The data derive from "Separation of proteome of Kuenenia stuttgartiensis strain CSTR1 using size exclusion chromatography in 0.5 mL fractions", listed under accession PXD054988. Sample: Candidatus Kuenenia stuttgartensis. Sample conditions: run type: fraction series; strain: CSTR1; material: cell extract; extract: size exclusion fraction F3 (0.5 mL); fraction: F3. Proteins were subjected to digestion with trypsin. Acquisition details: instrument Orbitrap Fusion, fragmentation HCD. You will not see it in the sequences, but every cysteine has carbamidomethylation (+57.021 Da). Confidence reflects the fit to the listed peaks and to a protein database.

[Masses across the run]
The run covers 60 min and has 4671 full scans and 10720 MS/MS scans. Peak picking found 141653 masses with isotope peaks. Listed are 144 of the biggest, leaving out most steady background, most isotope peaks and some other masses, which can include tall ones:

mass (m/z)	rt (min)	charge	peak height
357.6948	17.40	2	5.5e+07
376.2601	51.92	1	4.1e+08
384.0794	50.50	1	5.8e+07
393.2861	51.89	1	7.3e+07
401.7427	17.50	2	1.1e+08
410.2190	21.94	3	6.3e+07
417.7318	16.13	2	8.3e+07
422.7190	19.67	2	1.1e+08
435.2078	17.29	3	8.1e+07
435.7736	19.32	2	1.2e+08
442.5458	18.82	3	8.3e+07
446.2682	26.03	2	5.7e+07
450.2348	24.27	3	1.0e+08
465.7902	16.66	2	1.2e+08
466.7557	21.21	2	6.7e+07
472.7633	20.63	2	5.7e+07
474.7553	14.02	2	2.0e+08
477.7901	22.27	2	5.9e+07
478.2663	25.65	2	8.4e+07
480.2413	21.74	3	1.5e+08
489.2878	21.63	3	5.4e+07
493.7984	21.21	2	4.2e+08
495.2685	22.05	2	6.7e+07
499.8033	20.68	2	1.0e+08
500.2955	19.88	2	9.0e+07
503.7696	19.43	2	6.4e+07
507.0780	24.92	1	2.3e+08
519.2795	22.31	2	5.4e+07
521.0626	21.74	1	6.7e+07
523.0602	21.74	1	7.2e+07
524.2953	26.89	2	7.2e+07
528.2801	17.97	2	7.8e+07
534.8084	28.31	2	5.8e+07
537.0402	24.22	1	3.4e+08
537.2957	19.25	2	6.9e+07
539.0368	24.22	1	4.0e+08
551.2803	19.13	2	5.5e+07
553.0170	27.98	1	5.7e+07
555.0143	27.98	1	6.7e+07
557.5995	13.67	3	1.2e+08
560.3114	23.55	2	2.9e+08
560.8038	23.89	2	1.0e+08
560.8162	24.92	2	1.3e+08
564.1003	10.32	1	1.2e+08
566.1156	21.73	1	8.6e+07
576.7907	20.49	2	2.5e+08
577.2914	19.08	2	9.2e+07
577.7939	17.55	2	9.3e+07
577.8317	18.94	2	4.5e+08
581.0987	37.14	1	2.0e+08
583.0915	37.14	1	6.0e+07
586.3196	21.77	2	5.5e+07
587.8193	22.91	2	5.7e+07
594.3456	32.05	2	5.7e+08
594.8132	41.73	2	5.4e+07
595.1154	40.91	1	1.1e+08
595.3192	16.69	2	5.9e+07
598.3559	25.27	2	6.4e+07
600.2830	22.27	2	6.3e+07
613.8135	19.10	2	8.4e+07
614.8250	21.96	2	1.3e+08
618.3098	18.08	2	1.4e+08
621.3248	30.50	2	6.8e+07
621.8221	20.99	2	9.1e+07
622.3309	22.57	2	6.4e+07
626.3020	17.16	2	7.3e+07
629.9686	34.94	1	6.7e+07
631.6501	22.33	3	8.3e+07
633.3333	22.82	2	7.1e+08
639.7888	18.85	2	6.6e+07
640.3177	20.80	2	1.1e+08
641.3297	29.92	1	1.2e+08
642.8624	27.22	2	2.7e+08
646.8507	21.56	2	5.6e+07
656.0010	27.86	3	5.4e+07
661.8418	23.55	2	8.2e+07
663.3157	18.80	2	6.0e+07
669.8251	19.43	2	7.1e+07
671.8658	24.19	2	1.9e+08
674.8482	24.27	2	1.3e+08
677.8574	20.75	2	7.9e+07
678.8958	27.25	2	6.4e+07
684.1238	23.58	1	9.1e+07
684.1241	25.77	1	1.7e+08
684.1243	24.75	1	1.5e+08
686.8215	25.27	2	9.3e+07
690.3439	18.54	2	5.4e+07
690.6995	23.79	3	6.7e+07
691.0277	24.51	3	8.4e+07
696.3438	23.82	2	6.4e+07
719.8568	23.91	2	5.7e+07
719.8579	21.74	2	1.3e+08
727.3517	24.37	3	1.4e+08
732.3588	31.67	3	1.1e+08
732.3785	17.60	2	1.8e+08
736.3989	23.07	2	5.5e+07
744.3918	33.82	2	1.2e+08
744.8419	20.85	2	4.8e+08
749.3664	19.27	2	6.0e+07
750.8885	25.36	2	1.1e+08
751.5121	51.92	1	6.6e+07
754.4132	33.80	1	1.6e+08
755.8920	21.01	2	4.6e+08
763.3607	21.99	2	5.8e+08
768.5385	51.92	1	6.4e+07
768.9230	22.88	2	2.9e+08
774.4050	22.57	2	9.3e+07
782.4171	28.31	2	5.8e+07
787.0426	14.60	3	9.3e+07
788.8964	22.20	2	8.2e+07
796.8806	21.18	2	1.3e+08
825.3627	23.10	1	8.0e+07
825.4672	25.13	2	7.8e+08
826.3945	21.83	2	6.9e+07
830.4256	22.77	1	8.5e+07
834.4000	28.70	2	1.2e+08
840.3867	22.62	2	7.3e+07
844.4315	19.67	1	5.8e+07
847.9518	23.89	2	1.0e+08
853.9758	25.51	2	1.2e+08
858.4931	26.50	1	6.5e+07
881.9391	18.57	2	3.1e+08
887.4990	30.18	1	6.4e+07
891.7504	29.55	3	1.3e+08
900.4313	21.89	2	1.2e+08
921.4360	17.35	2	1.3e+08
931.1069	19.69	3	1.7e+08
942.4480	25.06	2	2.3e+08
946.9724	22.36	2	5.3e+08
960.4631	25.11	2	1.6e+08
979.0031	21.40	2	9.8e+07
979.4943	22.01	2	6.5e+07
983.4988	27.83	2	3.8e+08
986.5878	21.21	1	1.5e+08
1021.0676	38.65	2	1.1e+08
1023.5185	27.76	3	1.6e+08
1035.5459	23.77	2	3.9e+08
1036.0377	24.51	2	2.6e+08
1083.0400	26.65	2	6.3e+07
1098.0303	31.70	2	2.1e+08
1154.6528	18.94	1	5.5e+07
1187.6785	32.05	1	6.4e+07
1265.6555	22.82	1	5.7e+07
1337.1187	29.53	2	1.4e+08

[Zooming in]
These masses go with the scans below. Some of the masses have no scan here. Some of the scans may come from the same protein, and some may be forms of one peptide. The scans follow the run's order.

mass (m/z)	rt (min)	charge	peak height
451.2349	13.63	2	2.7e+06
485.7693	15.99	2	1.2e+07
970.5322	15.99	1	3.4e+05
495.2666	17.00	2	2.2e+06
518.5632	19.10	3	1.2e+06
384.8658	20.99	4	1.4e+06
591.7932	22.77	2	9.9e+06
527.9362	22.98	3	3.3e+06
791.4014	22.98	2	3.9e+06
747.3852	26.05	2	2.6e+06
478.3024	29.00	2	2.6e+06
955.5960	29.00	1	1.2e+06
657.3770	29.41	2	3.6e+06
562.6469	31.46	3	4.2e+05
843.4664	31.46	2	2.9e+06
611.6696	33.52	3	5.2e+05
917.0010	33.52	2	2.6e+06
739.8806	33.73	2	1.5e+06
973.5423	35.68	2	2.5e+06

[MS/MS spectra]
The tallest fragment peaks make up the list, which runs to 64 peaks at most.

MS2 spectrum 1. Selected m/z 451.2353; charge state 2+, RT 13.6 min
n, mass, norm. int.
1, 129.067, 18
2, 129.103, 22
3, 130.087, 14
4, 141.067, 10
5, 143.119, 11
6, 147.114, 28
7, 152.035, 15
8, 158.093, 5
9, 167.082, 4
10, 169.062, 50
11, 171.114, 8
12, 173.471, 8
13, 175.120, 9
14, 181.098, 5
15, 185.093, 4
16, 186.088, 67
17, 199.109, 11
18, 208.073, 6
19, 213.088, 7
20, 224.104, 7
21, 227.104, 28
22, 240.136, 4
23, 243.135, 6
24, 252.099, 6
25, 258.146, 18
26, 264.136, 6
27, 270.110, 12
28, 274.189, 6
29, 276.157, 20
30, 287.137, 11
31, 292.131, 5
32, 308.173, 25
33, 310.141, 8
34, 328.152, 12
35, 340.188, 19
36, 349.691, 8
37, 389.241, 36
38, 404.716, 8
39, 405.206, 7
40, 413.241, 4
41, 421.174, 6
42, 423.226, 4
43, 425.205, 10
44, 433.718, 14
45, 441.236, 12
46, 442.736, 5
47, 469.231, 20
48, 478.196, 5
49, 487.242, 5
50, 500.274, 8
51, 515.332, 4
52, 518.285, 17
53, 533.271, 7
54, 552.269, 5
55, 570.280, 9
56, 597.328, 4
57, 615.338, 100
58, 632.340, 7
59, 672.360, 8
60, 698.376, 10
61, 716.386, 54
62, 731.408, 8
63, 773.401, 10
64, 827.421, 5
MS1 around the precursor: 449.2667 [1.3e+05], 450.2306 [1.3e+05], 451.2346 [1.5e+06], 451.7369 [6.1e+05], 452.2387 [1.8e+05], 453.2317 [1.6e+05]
Peptide: GQTPELEK [99%]
Protein: Peptidyl-prolyl cis-trans isomerase ppiD (ppiD, Q1Q206, Kuenenia stuttgartiensis)
Fragment assignments: 615.34 [y5+]; 186.09 [b2+]; 716.39 [y6+]; 169.06 [b2-NH3+]; 389.24 [y3+]; 227.10 [internal PE]; 147.11 [y1+]; 308.17 [y5++]; 129.10 [y1-H2O+]; 469.23 [internal PELE]; 276.16 [y2+]; 340.19 [internal PEL]; 258.15 [y2-H2O+]; 518.29 [y4+]; 130.09 [y1-NH3+]; 441.24 [internal TPEL]; 328.15 [internal TPE]; 270.11 [b3-NH3+]; 199.11 [internal TP]; 287.14 [b3+]; 698.38 [y6-H2O+]; 171.11 [internal TP-CO]; 500.27 [y4-H2O+]; 349.69 [y6-H2O++]; 310.14 [internal TPE-H2O]; 243.14 [internal EL]; 827.42 [y7-NH3+]; 158.09 [a2+]; 181.10 [internal TP-H2O]; 597.33 [y5-H2O+]

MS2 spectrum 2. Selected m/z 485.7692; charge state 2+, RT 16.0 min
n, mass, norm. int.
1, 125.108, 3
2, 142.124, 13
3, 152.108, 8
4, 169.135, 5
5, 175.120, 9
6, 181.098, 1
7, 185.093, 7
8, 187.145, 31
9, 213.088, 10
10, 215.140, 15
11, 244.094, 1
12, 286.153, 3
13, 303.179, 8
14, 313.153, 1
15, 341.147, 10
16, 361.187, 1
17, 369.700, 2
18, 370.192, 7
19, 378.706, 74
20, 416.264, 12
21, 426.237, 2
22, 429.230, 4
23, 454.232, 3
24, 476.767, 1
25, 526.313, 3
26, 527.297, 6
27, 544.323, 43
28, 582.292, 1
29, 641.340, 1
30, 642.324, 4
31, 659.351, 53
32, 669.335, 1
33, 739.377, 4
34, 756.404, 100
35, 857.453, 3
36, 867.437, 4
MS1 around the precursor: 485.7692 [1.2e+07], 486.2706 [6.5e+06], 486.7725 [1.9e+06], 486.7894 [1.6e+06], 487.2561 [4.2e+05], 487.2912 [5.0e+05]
Peptide: LTPDQIQR [99%]
Protein: Peptidyl-prolyl cis-trans isomerase ppiD (ppiD, Q1Q206, Kuenenia stuttgartiensis)
Fragment assignments: 756.40 [y6+]; 378.71 [y6++]; 659.35 [y5+]; 544.32 [y4+]; 187.15 [a2+]; 215.14 [b2+]; 416.26 [y3+]; 341.15 [internal PDQ]; 213.09 [internal PD]; 175.12 [y1+]; 303.18 [y2+]; 185.09 [internal PD-CO]; 370.19 [y6-NH3++]; 527.30 [y4-NH3+]; 642.32 [y5-NH3+]; 429.23 [y7++]; 739.38 [y6-NH3+]; 454.23 [internal PDQI]; 286.15 [y2-NH3+]; 857.45 [y7+]; 526.31 [y4-H2O+]; 369.70 [y6-H2O++]; 582.29 [internal PDQIQ]; 244.09 [internal DQ]; 641.34 [y5-H2O+]; 476.77 [p-H2O++]

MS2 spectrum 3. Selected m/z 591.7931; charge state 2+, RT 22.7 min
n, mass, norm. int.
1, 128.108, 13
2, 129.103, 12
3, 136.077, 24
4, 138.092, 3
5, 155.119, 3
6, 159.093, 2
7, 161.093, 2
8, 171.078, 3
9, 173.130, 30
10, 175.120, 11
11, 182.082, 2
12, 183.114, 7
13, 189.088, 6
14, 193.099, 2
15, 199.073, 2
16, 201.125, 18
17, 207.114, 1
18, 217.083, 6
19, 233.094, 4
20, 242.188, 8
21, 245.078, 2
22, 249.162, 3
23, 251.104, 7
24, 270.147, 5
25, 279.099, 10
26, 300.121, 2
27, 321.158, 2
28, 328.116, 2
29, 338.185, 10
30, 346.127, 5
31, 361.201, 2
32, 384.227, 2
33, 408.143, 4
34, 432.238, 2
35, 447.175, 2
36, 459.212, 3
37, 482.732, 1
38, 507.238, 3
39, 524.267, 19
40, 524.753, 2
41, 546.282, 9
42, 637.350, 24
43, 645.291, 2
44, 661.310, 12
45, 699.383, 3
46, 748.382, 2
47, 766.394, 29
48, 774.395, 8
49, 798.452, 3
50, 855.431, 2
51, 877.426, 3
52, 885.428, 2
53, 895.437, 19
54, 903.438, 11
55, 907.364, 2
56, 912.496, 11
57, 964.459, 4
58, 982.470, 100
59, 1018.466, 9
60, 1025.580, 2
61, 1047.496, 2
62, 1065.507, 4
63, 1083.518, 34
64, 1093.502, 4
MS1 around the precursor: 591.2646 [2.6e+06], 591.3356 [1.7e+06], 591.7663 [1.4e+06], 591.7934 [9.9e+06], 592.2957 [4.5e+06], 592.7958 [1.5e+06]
Peptide: VTSEELWYR [99%]
Protein: Peptidyl-prolyl cis-trans isomerase ppiD (ppiD, Q1Q206, Kuenenia stuttgartiensis)
Fragment assignments: 982.47 [y7+]; 1083.52 [y8+]; 173.13 [a2+]; 766.39 [y5+]; 637.35 [y4+]; 136.08 [Y immonium]; 895.44 [y6+]; 524.27 [y3+]; 201.13 [b2+]; 175.12 [y1+]; 338.19 [y2+]; 183.11 [b2-H2O+]; 189.09 [internal TS]; 217.08 [internal SE]; 346.13 [internal SEE]; 270.15 [b3-H2O+]; 964.46 [y7-H2O+]; 1065.51 [y8-H2O+]; 171.08 [internal TS-H2O]; 507.24 [y3-NH3+]; 877.43 [y6-H2O+]; 459.21 [internal SEEL]; 328.12 [internal SEE-H2O]; 161.09 [internal TS-CO]; 321.16 [y2-NH3+]; 748.38 [y5-H2O+]; 159.09 [W immonium]; 447.18 [internal TSEE]; 199.07 [internal SE-H2O]; 482.73 [y7-H2O++]

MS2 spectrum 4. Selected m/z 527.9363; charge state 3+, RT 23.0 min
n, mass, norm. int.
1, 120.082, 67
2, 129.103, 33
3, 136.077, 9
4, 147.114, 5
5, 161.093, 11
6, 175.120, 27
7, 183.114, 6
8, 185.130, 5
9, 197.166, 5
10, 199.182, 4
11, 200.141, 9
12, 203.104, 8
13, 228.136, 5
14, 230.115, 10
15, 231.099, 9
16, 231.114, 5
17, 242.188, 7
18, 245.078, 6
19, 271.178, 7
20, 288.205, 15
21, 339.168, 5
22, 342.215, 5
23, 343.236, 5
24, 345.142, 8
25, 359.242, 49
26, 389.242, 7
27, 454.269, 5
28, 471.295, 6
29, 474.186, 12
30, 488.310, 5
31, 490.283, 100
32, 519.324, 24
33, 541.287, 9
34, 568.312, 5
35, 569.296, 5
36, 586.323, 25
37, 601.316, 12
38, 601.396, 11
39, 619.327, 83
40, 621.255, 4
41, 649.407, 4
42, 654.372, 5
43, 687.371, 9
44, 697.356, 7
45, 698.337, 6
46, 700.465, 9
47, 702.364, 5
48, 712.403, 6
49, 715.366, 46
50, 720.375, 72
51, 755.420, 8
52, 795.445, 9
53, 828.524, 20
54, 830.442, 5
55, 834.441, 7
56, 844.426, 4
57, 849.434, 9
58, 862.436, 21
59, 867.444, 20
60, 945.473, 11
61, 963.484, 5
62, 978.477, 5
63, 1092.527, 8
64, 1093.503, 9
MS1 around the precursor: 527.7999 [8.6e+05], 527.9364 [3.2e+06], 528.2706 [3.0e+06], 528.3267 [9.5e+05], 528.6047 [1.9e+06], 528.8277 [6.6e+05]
Peptide: KITQDEFTEMAIR [99%]
Protein: Peptidyl-prolyl cis-trans isomerase ppiD (ppiD, Q1Q206, Kuenenia stuttgartiensis)
Fragment assignments: 490.28 [y4+]; 619.33 [y5+]; 720.38 [y6+]; 120.08 [F immonium]; 359.24 [y3+]; 715.37 [b6+]; 175.12 [y1+]; 586.32 [b5+]; 862.44 [b7+]; 867.44 [y7+]; 288.21 [y2+]; 474.19 [internal TQDE]; 601.32 [y5-H2O+]; 945.47 [b8-H2O+]; 230.12 [internal TQ]; 849.43 [y7-H2O+]; 231.10 [internal TE]; 1093.50 [y9-H2O+]; 687.37 [a6+]; 203.10 [internal TE-CO]; 345.14 [internal TQD]; 1092.53 [b9+]; 834.44 [a7+]; 697.36 [b6-H2O+]; 242.19 [b2+]; 271.18 [y2-NH3+]; 471.30 [b4+]; 245.08 [internal DE]; 698.34 [b6-NH3+]; 963.48 [b8+]; 343.24 [b3+]; 185.13 [internal AI]; 454.27 [b4-NH3+]; 342.22 [y3-NH3+]; 569.30 [b5-NH3+]; 978.48 [y8-H2O+]; 702.36 [y6-H2O+]; 568.31 [b5-H2O+]; 844.43 [b7-H2O+]

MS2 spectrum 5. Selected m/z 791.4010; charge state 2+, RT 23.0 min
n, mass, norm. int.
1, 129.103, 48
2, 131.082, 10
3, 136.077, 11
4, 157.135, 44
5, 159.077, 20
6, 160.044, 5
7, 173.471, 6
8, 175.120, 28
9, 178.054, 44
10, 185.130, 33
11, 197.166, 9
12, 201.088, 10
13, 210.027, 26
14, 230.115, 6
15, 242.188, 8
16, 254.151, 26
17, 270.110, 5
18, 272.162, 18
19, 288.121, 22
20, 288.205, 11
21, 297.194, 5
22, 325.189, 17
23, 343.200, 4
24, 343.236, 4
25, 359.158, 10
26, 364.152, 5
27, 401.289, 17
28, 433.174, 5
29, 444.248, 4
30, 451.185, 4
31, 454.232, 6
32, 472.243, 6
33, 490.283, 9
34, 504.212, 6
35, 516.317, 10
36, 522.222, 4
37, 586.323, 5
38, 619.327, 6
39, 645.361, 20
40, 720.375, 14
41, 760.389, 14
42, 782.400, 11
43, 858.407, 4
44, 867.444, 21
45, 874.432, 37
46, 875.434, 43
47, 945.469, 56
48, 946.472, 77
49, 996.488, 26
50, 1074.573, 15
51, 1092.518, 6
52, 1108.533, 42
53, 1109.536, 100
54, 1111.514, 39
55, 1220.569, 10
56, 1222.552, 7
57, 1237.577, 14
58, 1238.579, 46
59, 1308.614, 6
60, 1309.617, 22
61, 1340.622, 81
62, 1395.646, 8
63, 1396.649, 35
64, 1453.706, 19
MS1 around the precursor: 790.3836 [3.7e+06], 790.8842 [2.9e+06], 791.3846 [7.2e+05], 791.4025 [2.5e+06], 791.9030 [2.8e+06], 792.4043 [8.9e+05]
The same neutral mass as scan 4, at another charge and at about the same time. Recurring here: scan 4's b5+, b9+, y1+, y2+, y4+, y5+, y6+ and y7+.
Peptide: KITQDEFTEMAIR [99%]
Protein: Peptidyl-prolyl cis-trans isomerase ppiD (ppiD, Q1Q206, Kuenenia stuttgartiensis)
Fragment assignments: 1340.62 [y11+]; 945.47 [b8-H2O+]; 1111.51 [y9+]; 175.12 [y1+]; 996.49 [y8+]; 867.44 [y7+]; 1453.71 [y12+]; 720.38 [y6+]; 288.21 [y2+]; 782.40 [p-H2O++]; 490.28 [y4+]; 242.19 [b2+]; 1222.55 [y10-NH3+]; 1092.52 [b9+]; 619.33 [y5+]; 586.32 [b5+]; 343.24 [b3+]
Likely also present: ALSAEYANDEDIIR, charge 2, m/z 790.38; its peaks: 185.13 [b2+]; 272.16 [b3+]; 343.20 [b4+]; 401.29 [y3+]; 472.24 [b5+]; 516.32 [y4+]; 645.36 [y5+]; 760.39 [y6+]; 874.43 [y7+]; 1108.53 [y9+]; 1237.58 [y10+]; 1308.61 [y11+]; 1395.65 [y12+]

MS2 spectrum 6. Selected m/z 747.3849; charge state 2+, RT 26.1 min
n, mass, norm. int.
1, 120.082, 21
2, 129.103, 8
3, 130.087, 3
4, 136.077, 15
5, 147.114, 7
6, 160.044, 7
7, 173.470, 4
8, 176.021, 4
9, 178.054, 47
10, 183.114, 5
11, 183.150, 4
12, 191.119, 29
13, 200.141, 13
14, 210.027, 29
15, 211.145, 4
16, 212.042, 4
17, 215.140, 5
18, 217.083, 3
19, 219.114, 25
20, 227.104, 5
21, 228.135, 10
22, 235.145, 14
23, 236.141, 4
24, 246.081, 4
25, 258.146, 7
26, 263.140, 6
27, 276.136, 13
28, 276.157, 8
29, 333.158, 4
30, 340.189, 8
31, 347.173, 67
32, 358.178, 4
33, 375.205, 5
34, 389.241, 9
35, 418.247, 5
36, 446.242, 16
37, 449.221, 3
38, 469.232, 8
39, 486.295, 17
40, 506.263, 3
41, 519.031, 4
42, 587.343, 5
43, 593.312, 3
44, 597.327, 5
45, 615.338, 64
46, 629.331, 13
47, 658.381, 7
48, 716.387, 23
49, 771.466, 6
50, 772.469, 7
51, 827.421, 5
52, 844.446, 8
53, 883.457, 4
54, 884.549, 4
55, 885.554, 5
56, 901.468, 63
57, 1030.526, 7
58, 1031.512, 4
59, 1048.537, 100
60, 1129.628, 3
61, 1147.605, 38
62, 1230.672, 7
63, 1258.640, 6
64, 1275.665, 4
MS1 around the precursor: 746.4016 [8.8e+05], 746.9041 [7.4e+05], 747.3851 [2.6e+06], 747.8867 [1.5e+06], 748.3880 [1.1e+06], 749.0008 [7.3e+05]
Compared with scan 1, the neutral mass is about 592.30 Da heavier. Shared peaks include scan 1's y1+, y2+, y3+, y5+ and y6+.
Peptide: AFQVFGQTPELEK [99%]
Protein: Peptidyl-prolyl cis-trans isomerase ppiD (ppiD, Q1Q206, Kuenenia stuttgartiensis)
Fragment assignments: 1048.54 [y9+]; 347.17 [b3+]; 615.34 [y5+]; 901.47 [y8+]; 1147.61 [y10+]; 191.12 [a2+]; 219.11 [b2+]; 716.39 [y6+]; 120.08 [F immonium]; 446.24 [b4+]; 629.33 [y11-H2O++]; 200.14 [internal QV-CO]; 276.14 [internal FQ]; 228.14 [internal QV]; 389.24 [y3+]; 129.10 [y1-H2O+]; 276.16 [y2+]; 469.23 [internal PELE]; 844.45 [y7+]; 340.19 [internal PEL]; 258.15 [y2-H2O+]; 1030.53 [y9-H2O+]; 147.11 [y1+]; 1258.64 [y11-NH3+]; 827.42 [y7-NH3+]; 375.21 [internal FQV]; 597.33 [y5-H2O+]; 227.10 [internal PE]; 418.25 [a4+]; 883.46 [y8-H2O+]; 1275.67 [y11+]; 1031.51 [y9-NH3+]; 333.16 [internal FGQ]; 130.09 [y1-NH3+]; 593.31 [b5+]

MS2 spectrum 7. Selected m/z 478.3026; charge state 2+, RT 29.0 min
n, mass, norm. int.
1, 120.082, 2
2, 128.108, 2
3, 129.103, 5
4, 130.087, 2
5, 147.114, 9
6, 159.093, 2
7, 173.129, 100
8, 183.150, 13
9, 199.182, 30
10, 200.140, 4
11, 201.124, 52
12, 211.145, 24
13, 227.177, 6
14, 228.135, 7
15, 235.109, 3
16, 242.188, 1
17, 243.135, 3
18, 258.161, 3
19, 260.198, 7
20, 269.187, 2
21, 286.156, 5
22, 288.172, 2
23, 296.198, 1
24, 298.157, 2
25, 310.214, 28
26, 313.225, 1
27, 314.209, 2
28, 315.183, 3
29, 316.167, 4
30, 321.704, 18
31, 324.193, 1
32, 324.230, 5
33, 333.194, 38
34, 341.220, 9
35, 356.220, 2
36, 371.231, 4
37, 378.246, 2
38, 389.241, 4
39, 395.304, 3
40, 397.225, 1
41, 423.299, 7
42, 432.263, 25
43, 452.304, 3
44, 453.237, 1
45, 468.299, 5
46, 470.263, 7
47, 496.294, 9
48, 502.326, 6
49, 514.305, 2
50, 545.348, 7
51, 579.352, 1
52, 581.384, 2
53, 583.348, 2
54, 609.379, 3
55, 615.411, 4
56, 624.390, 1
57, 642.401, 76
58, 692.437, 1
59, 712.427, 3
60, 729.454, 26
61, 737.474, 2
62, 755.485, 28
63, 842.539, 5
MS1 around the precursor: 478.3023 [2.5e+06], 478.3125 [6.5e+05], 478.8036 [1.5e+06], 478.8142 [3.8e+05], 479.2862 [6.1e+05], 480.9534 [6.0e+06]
Peptide: SIIPIVWK [99%]
Protein: Peptidyl-prolyl cis-trans isomerase ppiD (ppiD, Q1Q206, Kuenenia stuttgartiensis)
Fragment assignments: 173.13 [a2+]; 642.40 [y5+]; 201.12 [b2+]; 333.19 [y2+]; 199.18 [internal II-CO]; 755.49 [y6+]; 310.21 [internal PIV]; 432.26 [y3+]; 211.15 [internal IP]; 321.70 [y5++]; 183.15 [internal IP-CO]; 496.29 [internal PIVW]; 147.11 [y1+]; 545.35 [y4+]; 423.30 [internal IPIV]; 227.18 [internal II]; 286.16 [internal VW]; 129.10 [y1-H2O+]; 324.23 [internal IIP]; 316.17 [y2-NH3+]; 315.18 [y2-H2O+]; 258.16 [internal VW-CO]; 130.09 [y1-NH3+]; 314.21 [b3+]; 159.09 [W immonium]; 378.25 [y6++]; 296.20 [b3-H2O+]

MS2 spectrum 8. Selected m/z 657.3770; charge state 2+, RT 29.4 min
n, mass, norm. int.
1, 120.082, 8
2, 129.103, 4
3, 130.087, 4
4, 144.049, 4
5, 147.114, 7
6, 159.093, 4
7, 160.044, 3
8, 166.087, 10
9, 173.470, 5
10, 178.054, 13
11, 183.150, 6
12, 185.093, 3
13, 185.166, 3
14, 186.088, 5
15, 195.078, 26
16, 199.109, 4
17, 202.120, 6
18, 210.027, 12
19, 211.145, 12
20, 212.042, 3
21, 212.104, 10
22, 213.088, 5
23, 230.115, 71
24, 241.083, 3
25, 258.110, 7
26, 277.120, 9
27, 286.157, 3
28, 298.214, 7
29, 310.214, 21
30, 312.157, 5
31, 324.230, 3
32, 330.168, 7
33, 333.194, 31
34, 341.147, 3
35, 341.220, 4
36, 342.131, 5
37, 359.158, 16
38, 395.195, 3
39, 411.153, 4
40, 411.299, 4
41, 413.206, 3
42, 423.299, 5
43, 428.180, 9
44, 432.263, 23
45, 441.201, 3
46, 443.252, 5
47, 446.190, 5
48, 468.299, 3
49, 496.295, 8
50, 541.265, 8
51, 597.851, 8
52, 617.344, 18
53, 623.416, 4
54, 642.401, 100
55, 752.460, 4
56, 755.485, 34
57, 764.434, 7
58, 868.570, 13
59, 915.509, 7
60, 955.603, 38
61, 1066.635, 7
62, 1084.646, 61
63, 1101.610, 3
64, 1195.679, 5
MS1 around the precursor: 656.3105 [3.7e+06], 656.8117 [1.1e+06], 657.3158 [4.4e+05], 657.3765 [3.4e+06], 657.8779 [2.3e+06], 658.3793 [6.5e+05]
Compared with scan 7, this peptide measures about 358.15 Da heavier. The peaks in common include scan 7's y1+, y2+, y3+, y5+ and y6+.
Peptide: TQESIIPIVWK [99%]
Protein: Peptidyl-prolyl cis-trans isomerase ppiD (ppiD, Q1Q206, Kuenenia stuttgartiensis)
Fragment assignments: 642.40 [y5+]; 230.12 [b2+]; 1084.65 [y9+]; 955.60 [y8+]; 755.49 [y6+]; 333.19 [y2+]; 432.26 [y3+]; 310.21 [internal PIV]; 359.16 [b3+]; 868.57 [y7+]; 211.15 [internal IP]; 212.10 [b2-H2O+]; 428.18 [b4-H2O+]; 541.27 [b5-H2O+]; 496.30 [internal PIVW]; 597.85 [y10-H2O++]; 1066.64 [y9-H2O+]; 258.11 [internal QE]; 147.11 [y1+]; 330.17 [internal ESI]; 202.12 [a2+]; 183.15 [internal IP-CO]; 213.09 [b2-NH3+]; 423.30 [internal IPIV]; 443.25 [internal ESII]; 446.19 [b4+]; 1195.68 [y10-NH3+]; 312.16 [internal ESI-H2O]; 342.13 [b3-NH3+]; 159.09 [W immonium]; 129.10 [y1-H2O+]; 130.09 [y1-NH3+]; 341.15 [b3-H2O+]; 324.23 [internal IIP]; 286.16 [internal VW]

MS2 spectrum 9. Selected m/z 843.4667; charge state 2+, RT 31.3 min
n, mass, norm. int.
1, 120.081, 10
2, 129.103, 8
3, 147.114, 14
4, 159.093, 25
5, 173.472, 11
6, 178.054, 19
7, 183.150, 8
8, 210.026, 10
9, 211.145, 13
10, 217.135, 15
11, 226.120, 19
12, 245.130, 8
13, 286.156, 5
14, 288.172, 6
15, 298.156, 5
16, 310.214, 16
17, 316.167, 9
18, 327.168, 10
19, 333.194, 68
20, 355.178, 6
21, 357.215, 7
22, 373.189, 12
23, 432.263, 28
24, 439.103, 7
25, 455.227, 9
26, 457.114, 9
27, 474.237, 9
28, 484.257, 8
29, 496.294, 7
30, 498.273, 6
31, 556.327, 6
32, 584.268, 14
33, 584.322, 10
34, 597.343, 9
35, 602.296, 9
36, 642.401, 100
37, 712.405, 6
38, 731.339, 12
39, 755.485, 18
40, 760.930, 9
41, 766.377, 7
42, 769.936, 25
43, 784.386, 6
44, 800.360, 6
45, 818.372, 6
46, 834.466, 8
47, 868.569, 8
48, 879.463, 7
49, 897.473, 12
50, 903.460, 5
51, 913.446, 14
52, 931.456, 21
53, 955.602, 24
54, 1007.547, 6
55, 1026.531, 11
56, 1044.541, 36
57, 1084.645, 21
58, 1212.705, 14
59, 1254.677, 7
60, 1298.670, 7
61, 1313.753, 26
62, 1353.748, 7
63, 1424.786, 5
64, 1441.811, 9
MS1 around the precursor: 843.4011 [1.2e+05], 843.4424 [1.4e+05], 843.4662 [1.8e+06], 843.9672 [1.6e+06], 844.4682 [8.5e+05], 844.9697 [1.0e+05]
Compared with scan 8, this peptide measures about 372.18 Da heavier. The peaks in common include that scan's y1+, y2+, y3+, y5+, y6+, y7+, y8+ and y9+. Shifted by that mass: that scan's b2+ to 602.30 (b5+ here), b3+ to 731.34 (b6+ here), b4+ to 818.37 (b7+ here).
Peptide: FPQTQESIIPIVWK [99%]
Protein: Peptidyl-prolyl cis-trans isomerase ppiD (ppiD, Q1Q206, Kuenenia stuttgartiensis)
Fragment assignments: 642.40 [y5+]; 333.19 [y2+]; 1044.54 [b9+]; 432.26 [y3+]; 1313.75 [y11+]; 769.94 [y13++]; 159.09 [W immonium]; 955.60 [y8+]; 931.46 [b8+]; 1084.65 [y9+]; 226.12 [internal PQ]; 755.49 [y6+]; 310.21 [internal PIV]; 217.14 [a2+]; 913.45 [b8-H2O+]; 1212.71 [y10+]; 147.11 [y1+]; 584.27 [internal PQTQE]; 211.15 [internal IP]; 373.19 [b3+]; 731.34 [b6+]; 1026.53 [b9-H2O+]; 120.08 [F immonium]; 327.17 [internal PQT]; 1441.81 [y12+]; 602.30 [b5+]; 316.17 [y2-NH3+]; 455.23 [internal PQTQ]; 760.93 [y13-H2O++]; 474.24 [b4+]; 868.57 [y7+]; 183.15 [internal IP-CO]; 834.47 [p-H2O++]; 245.13 [b2+]; 129.10 [y1-H2O+]; 1353.75 [b12+]; 1254.68 [b11+]; 496.29 [internal PIVW]; 712.41 [y12-H2O++]; 355.18 [b3-H2O+]; 818.37 [b7+]; 800.36 [b7-H2O+]; 903.46 [a8+]; 1424.79 [y12-NH3+]; 286.16 [internal VW]

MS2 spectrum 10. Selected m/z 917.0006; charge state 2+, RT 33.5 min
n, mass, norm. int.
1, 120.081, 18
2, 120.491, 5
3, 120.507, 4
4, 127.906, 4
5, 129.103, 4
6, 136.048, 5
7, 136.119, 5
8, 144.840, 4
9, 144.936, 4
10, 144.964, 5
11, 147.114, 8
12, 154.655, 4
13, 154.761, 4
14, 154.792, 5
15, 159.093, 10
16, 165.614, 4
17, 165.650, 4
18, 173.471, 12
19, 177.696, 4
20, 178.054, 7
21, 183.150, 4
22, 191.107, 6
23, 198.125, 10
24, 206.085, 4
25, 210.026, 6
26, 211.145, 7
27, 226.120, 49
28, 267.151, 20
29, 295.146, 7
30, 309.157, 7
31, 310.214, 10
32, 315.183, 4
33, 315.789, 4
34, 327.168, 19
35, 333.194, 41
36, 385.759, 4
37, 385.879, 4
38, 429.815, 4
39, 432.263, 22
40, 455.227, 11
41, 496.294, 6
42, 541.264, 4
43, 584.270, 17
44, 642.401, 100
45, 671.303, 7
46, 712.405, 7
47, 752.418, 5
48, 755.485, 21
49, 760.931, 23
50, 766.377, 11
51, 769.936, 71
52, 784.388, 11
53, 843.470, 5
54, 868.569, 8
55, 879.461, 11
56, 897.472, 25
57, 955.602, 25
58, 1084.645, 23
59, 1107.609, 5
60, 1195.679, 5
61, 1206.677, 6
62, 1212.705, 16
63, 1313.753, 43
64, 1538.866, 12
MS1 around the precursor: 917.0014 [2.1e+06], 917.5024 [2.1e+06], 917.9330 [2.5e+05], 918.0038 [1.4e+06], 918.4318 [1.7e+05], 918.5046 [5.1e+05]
Against scan 9, this peptide measures about 147.07 Da heavier. The peaks in common include that scan's y5+, y6+, y7+, y8+, y9+, y10+, y11+ and y13++.
Peptide: FFPQTQESIIPIVWK [99%]
Protein: Peptidyl-prolyl cis-trans isomerase ppiD (ppiD, Q1Q206, Kuenenia stuttgartiensis)
Fragment assignments: 642.40 [y5+]; 769.94 [y13++]; 226.12 [internal PQ]; 1313.75 [y11+]; 333.19 [y2+]; 955.60 [y8+]; 1084.65 [y9+]; 760.93 [y13-H2O++]; 432.26 [y3+]; 755.49 [y6+]; 267.15 [a2+]; 327.17 [internal PQT]; 120.08 [F immonium]; 584.27 [internal PQTQE]; 1212.71 [y10+]; 1538.87 [y13+]; 455.23 [internal PQTQ]; 310.21 [internal PIV]; 198.13 [internal PQ-CO]; 159.09 [W immonium]; 868.57 [y7+]; 147.11 [y1+]; 295.15 [b2+]; 712.41 [y12-H2O++]; 309.16 [internal PQT-H2O]; 211.15 [internal IP]; 671.30 [internal PQTQES]; 496.29 [internal PIVW]; 1195.68 [y10-NH3+]; 843.47 [y14++]; 183.15 [internal IP-CO]; 129.10 [y1-H2O+]; 315.18 [y2-H2O+]

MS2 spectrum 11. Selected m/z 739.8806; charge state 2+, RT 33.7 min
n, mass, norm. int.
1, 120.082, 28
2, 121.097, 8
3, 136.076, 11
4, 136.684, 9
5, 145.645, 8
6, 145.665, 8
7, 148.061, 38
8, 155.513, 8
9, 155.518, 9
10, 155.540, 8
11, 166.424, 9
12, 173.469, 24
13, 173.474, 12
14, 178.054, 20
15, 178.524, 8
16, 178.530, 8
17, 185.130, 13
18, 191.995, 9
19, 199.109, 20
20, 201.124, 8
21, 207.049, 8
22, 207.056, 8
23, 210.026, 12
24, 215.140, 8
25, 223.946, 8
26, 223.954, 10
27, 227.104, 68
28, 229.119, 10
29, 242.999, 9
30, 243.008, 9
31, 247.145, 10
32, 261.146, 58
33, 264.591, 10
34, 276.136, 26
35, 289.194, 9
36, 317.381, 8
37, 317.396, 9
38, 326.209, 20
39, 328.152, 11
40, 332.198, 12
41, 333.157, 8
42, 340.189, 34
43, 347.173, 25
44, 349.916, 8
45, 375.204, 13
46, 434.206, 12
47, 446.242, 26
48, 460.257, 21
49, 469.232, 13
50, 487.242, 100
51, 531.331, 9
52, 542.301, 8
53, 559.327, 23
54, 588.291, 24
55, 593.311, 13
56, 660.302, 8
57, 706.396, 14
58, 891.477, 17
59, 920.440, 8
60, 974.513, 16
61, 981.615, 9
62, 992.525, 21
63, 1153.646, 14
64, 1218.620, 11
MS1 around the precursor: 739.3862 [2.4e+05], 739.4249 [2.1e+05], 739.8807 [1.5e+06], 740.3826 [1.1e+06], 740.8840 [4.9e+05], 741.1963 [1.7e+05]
Peptide: IAFQVFGQTPELE [99%]
Protein: Peptidyl-prolyl cis-trans isomerase ppiD (ppiD, Q1Q206, Kuenenia stuttgartiensis)
Fragment assignments: 487.24 [y4+]; 227.10 [internal PE]; 261.15 [y2+]; 148.06 [y1+]; 340.19 [internal PEL]; 120.08 [F immonium]; 276.14 [internal FQ]; 446.24 [internal AFQV]; 347.17 [internal AFQ]; 588.29 [y5+]; 559.33 [b5+]; 992.53 [b9+]; 460.26 [b4+]; 199.11 [internal TP]; 891.48 [b8+]; 974.51 [b9-H2O+]; 706.40 [b6+]; 375.20 [internal FQV]; 469.23 [y4-H2O+]; 185.13 [b2+]; 332.20 [b3+]; 434.21 [internal FGQT]; 328.15 [internal TPE]; 1218.62 [b11+]; 247.15 [internal VF]; 531.33 [a5+]; 333.16 [internal FGQ]; 920.44 [y8+]; 542.30 [b5-NH3+]

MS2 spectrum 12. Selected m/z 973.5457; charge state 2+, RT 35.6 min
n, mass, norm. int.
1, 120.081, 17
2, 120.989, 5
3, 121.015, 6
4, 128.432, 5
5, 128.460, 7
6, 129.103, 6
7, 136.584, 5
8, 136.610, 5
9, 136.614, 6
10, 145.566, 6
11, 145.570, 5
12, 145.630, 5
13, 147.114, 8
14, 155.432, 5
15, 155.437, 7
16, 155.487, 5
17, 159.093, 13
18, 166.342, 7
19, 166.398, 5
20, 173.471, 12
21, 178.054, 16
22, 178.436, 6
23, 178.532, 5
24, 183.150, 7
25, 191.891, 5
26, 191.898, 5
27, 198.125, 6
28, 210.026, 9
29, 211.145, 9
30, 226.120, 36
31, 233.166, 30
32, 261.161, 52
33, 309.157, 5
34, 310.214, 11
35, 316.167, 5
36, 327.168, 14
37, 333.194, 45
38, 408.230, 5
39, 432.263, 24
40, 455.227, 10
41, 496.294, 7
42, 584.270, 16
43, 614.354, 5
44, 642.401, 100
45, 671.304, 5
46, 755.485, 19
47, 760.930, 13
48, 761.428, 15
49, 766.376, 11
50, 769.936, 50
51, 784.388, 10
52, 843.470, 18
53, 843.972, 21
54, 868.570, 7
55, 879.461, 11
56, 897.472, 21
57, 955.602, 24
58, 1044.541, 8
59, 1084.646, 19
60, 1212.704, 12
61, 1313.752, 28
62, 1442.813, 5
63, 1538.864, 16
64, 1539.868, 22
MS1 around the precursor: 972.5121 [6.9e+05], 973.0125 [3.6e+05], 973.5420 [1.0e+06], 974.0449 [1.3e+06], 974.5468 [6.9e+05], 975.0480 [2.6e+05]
Against scan 10, the neutral mass is about 113.09 Da heavier. Recurring here: that scan's y7+, y8+, y9+, y10+, y11+, y13+, y13++ and y14++. Shifted by that mass: scan 10's b2+ to 408.23 (b3+ here).
Peptide: LFFPQTQESIIPIVWK [99%]
Protein: Peptidyl-prolyl cis-trans isomerase ppiD (ppiD, Q1Q206, Kuenenia stuttgartiensis)
Fragment assignments: 642.40 [y5+]; 261.16 [b2+]; 769.94 [y13++]; 333.19 [y2+]; 226.12 [internal PQ]; 233.17 [a2+]; 1313.75 [y11+]; 432.26 [y3+]; 955.60 [y8+]; 1539.87 [y13+ iso1]; 843.97 [y14++ iso1]; 755.49 [y6+]; 1084.65 [y9+]; 843.47 [y14++]; 120.08 [F immonium]; 584.27 [internal PQTQE]; 1538.86 [y13+]; 761.43 [y13-NH3++]; 327.17 [internal PQT]; 760.93 [y13-H2O++]; 159.09 [W immonium]; 1212.70 [y10+]; 310.21 [internal PIV]; 455.23 [internal PQTQ]; 211.15 [internal IP]; 147.11 [y1+]; 868.57 [y7+]; 183.15 [internal IP-CO]; 496.29 [internal PIVW]; 198.13 [internal PQ-CO]; 129.10 [y1-H2O+]; 408.23 [b3+]; 316.17 [y2-NH3+]; 309.16 [internal PQT-H2O]; 671.30 [internal PQTQES]

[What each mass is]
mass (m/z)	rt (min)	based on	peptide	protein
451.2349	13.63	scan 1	GQTPELEK	ppiD
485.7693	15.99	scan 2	LTPDQIQR	ppiD
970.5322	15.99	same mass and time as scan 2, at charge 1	LTPDQIQR	ppiD
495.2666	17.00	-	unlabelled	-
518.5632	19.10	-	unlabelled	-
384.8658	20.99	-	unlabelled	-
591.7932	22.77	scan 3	VTSEELWYR	ppiD
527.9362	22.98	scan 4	KITQDEFTEMAIR	ppiD
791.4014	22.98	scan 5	KITQDEFTEMAIR	ppiD
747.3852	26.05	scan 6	AFQVFGQTPELEK	ppiD
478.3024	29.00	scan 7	SIIPIVWK	ppiD
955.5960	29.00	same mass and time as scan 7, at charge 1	SIIPIVWK	ppiD
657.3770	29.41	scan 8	TQESIIPIVWK	ppiD
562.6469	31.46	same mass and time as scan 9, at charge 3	FPQTQESIIPIVWK	ppiD
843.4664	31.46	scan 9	FPQTQESIIPIVWK	ppiD
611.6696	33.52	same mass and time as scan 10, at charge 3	FFPQTQESIIPIVWK	ppiD
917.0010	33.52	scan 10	FFPQTQESIIPIVWK	ppiD
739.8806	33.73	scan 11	IAFQVFGQTPELE	ppiD
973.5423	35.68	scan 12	LFFPQTQESIIPIVWK	ppiD

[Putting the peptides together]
- Scans 1, 2, 3, 4, 5, 6, 7, 8, 9, 10, 11 and 12: 11 peptides of Peptidyl-prolyl cis-trans isomerase ppiD (ppiD, Q1Q206, Kuenenia stuttgartiensis). These scans cover residues 47-59, 63-78, 105-118, 131-138 and 159-167 of its 582 residues.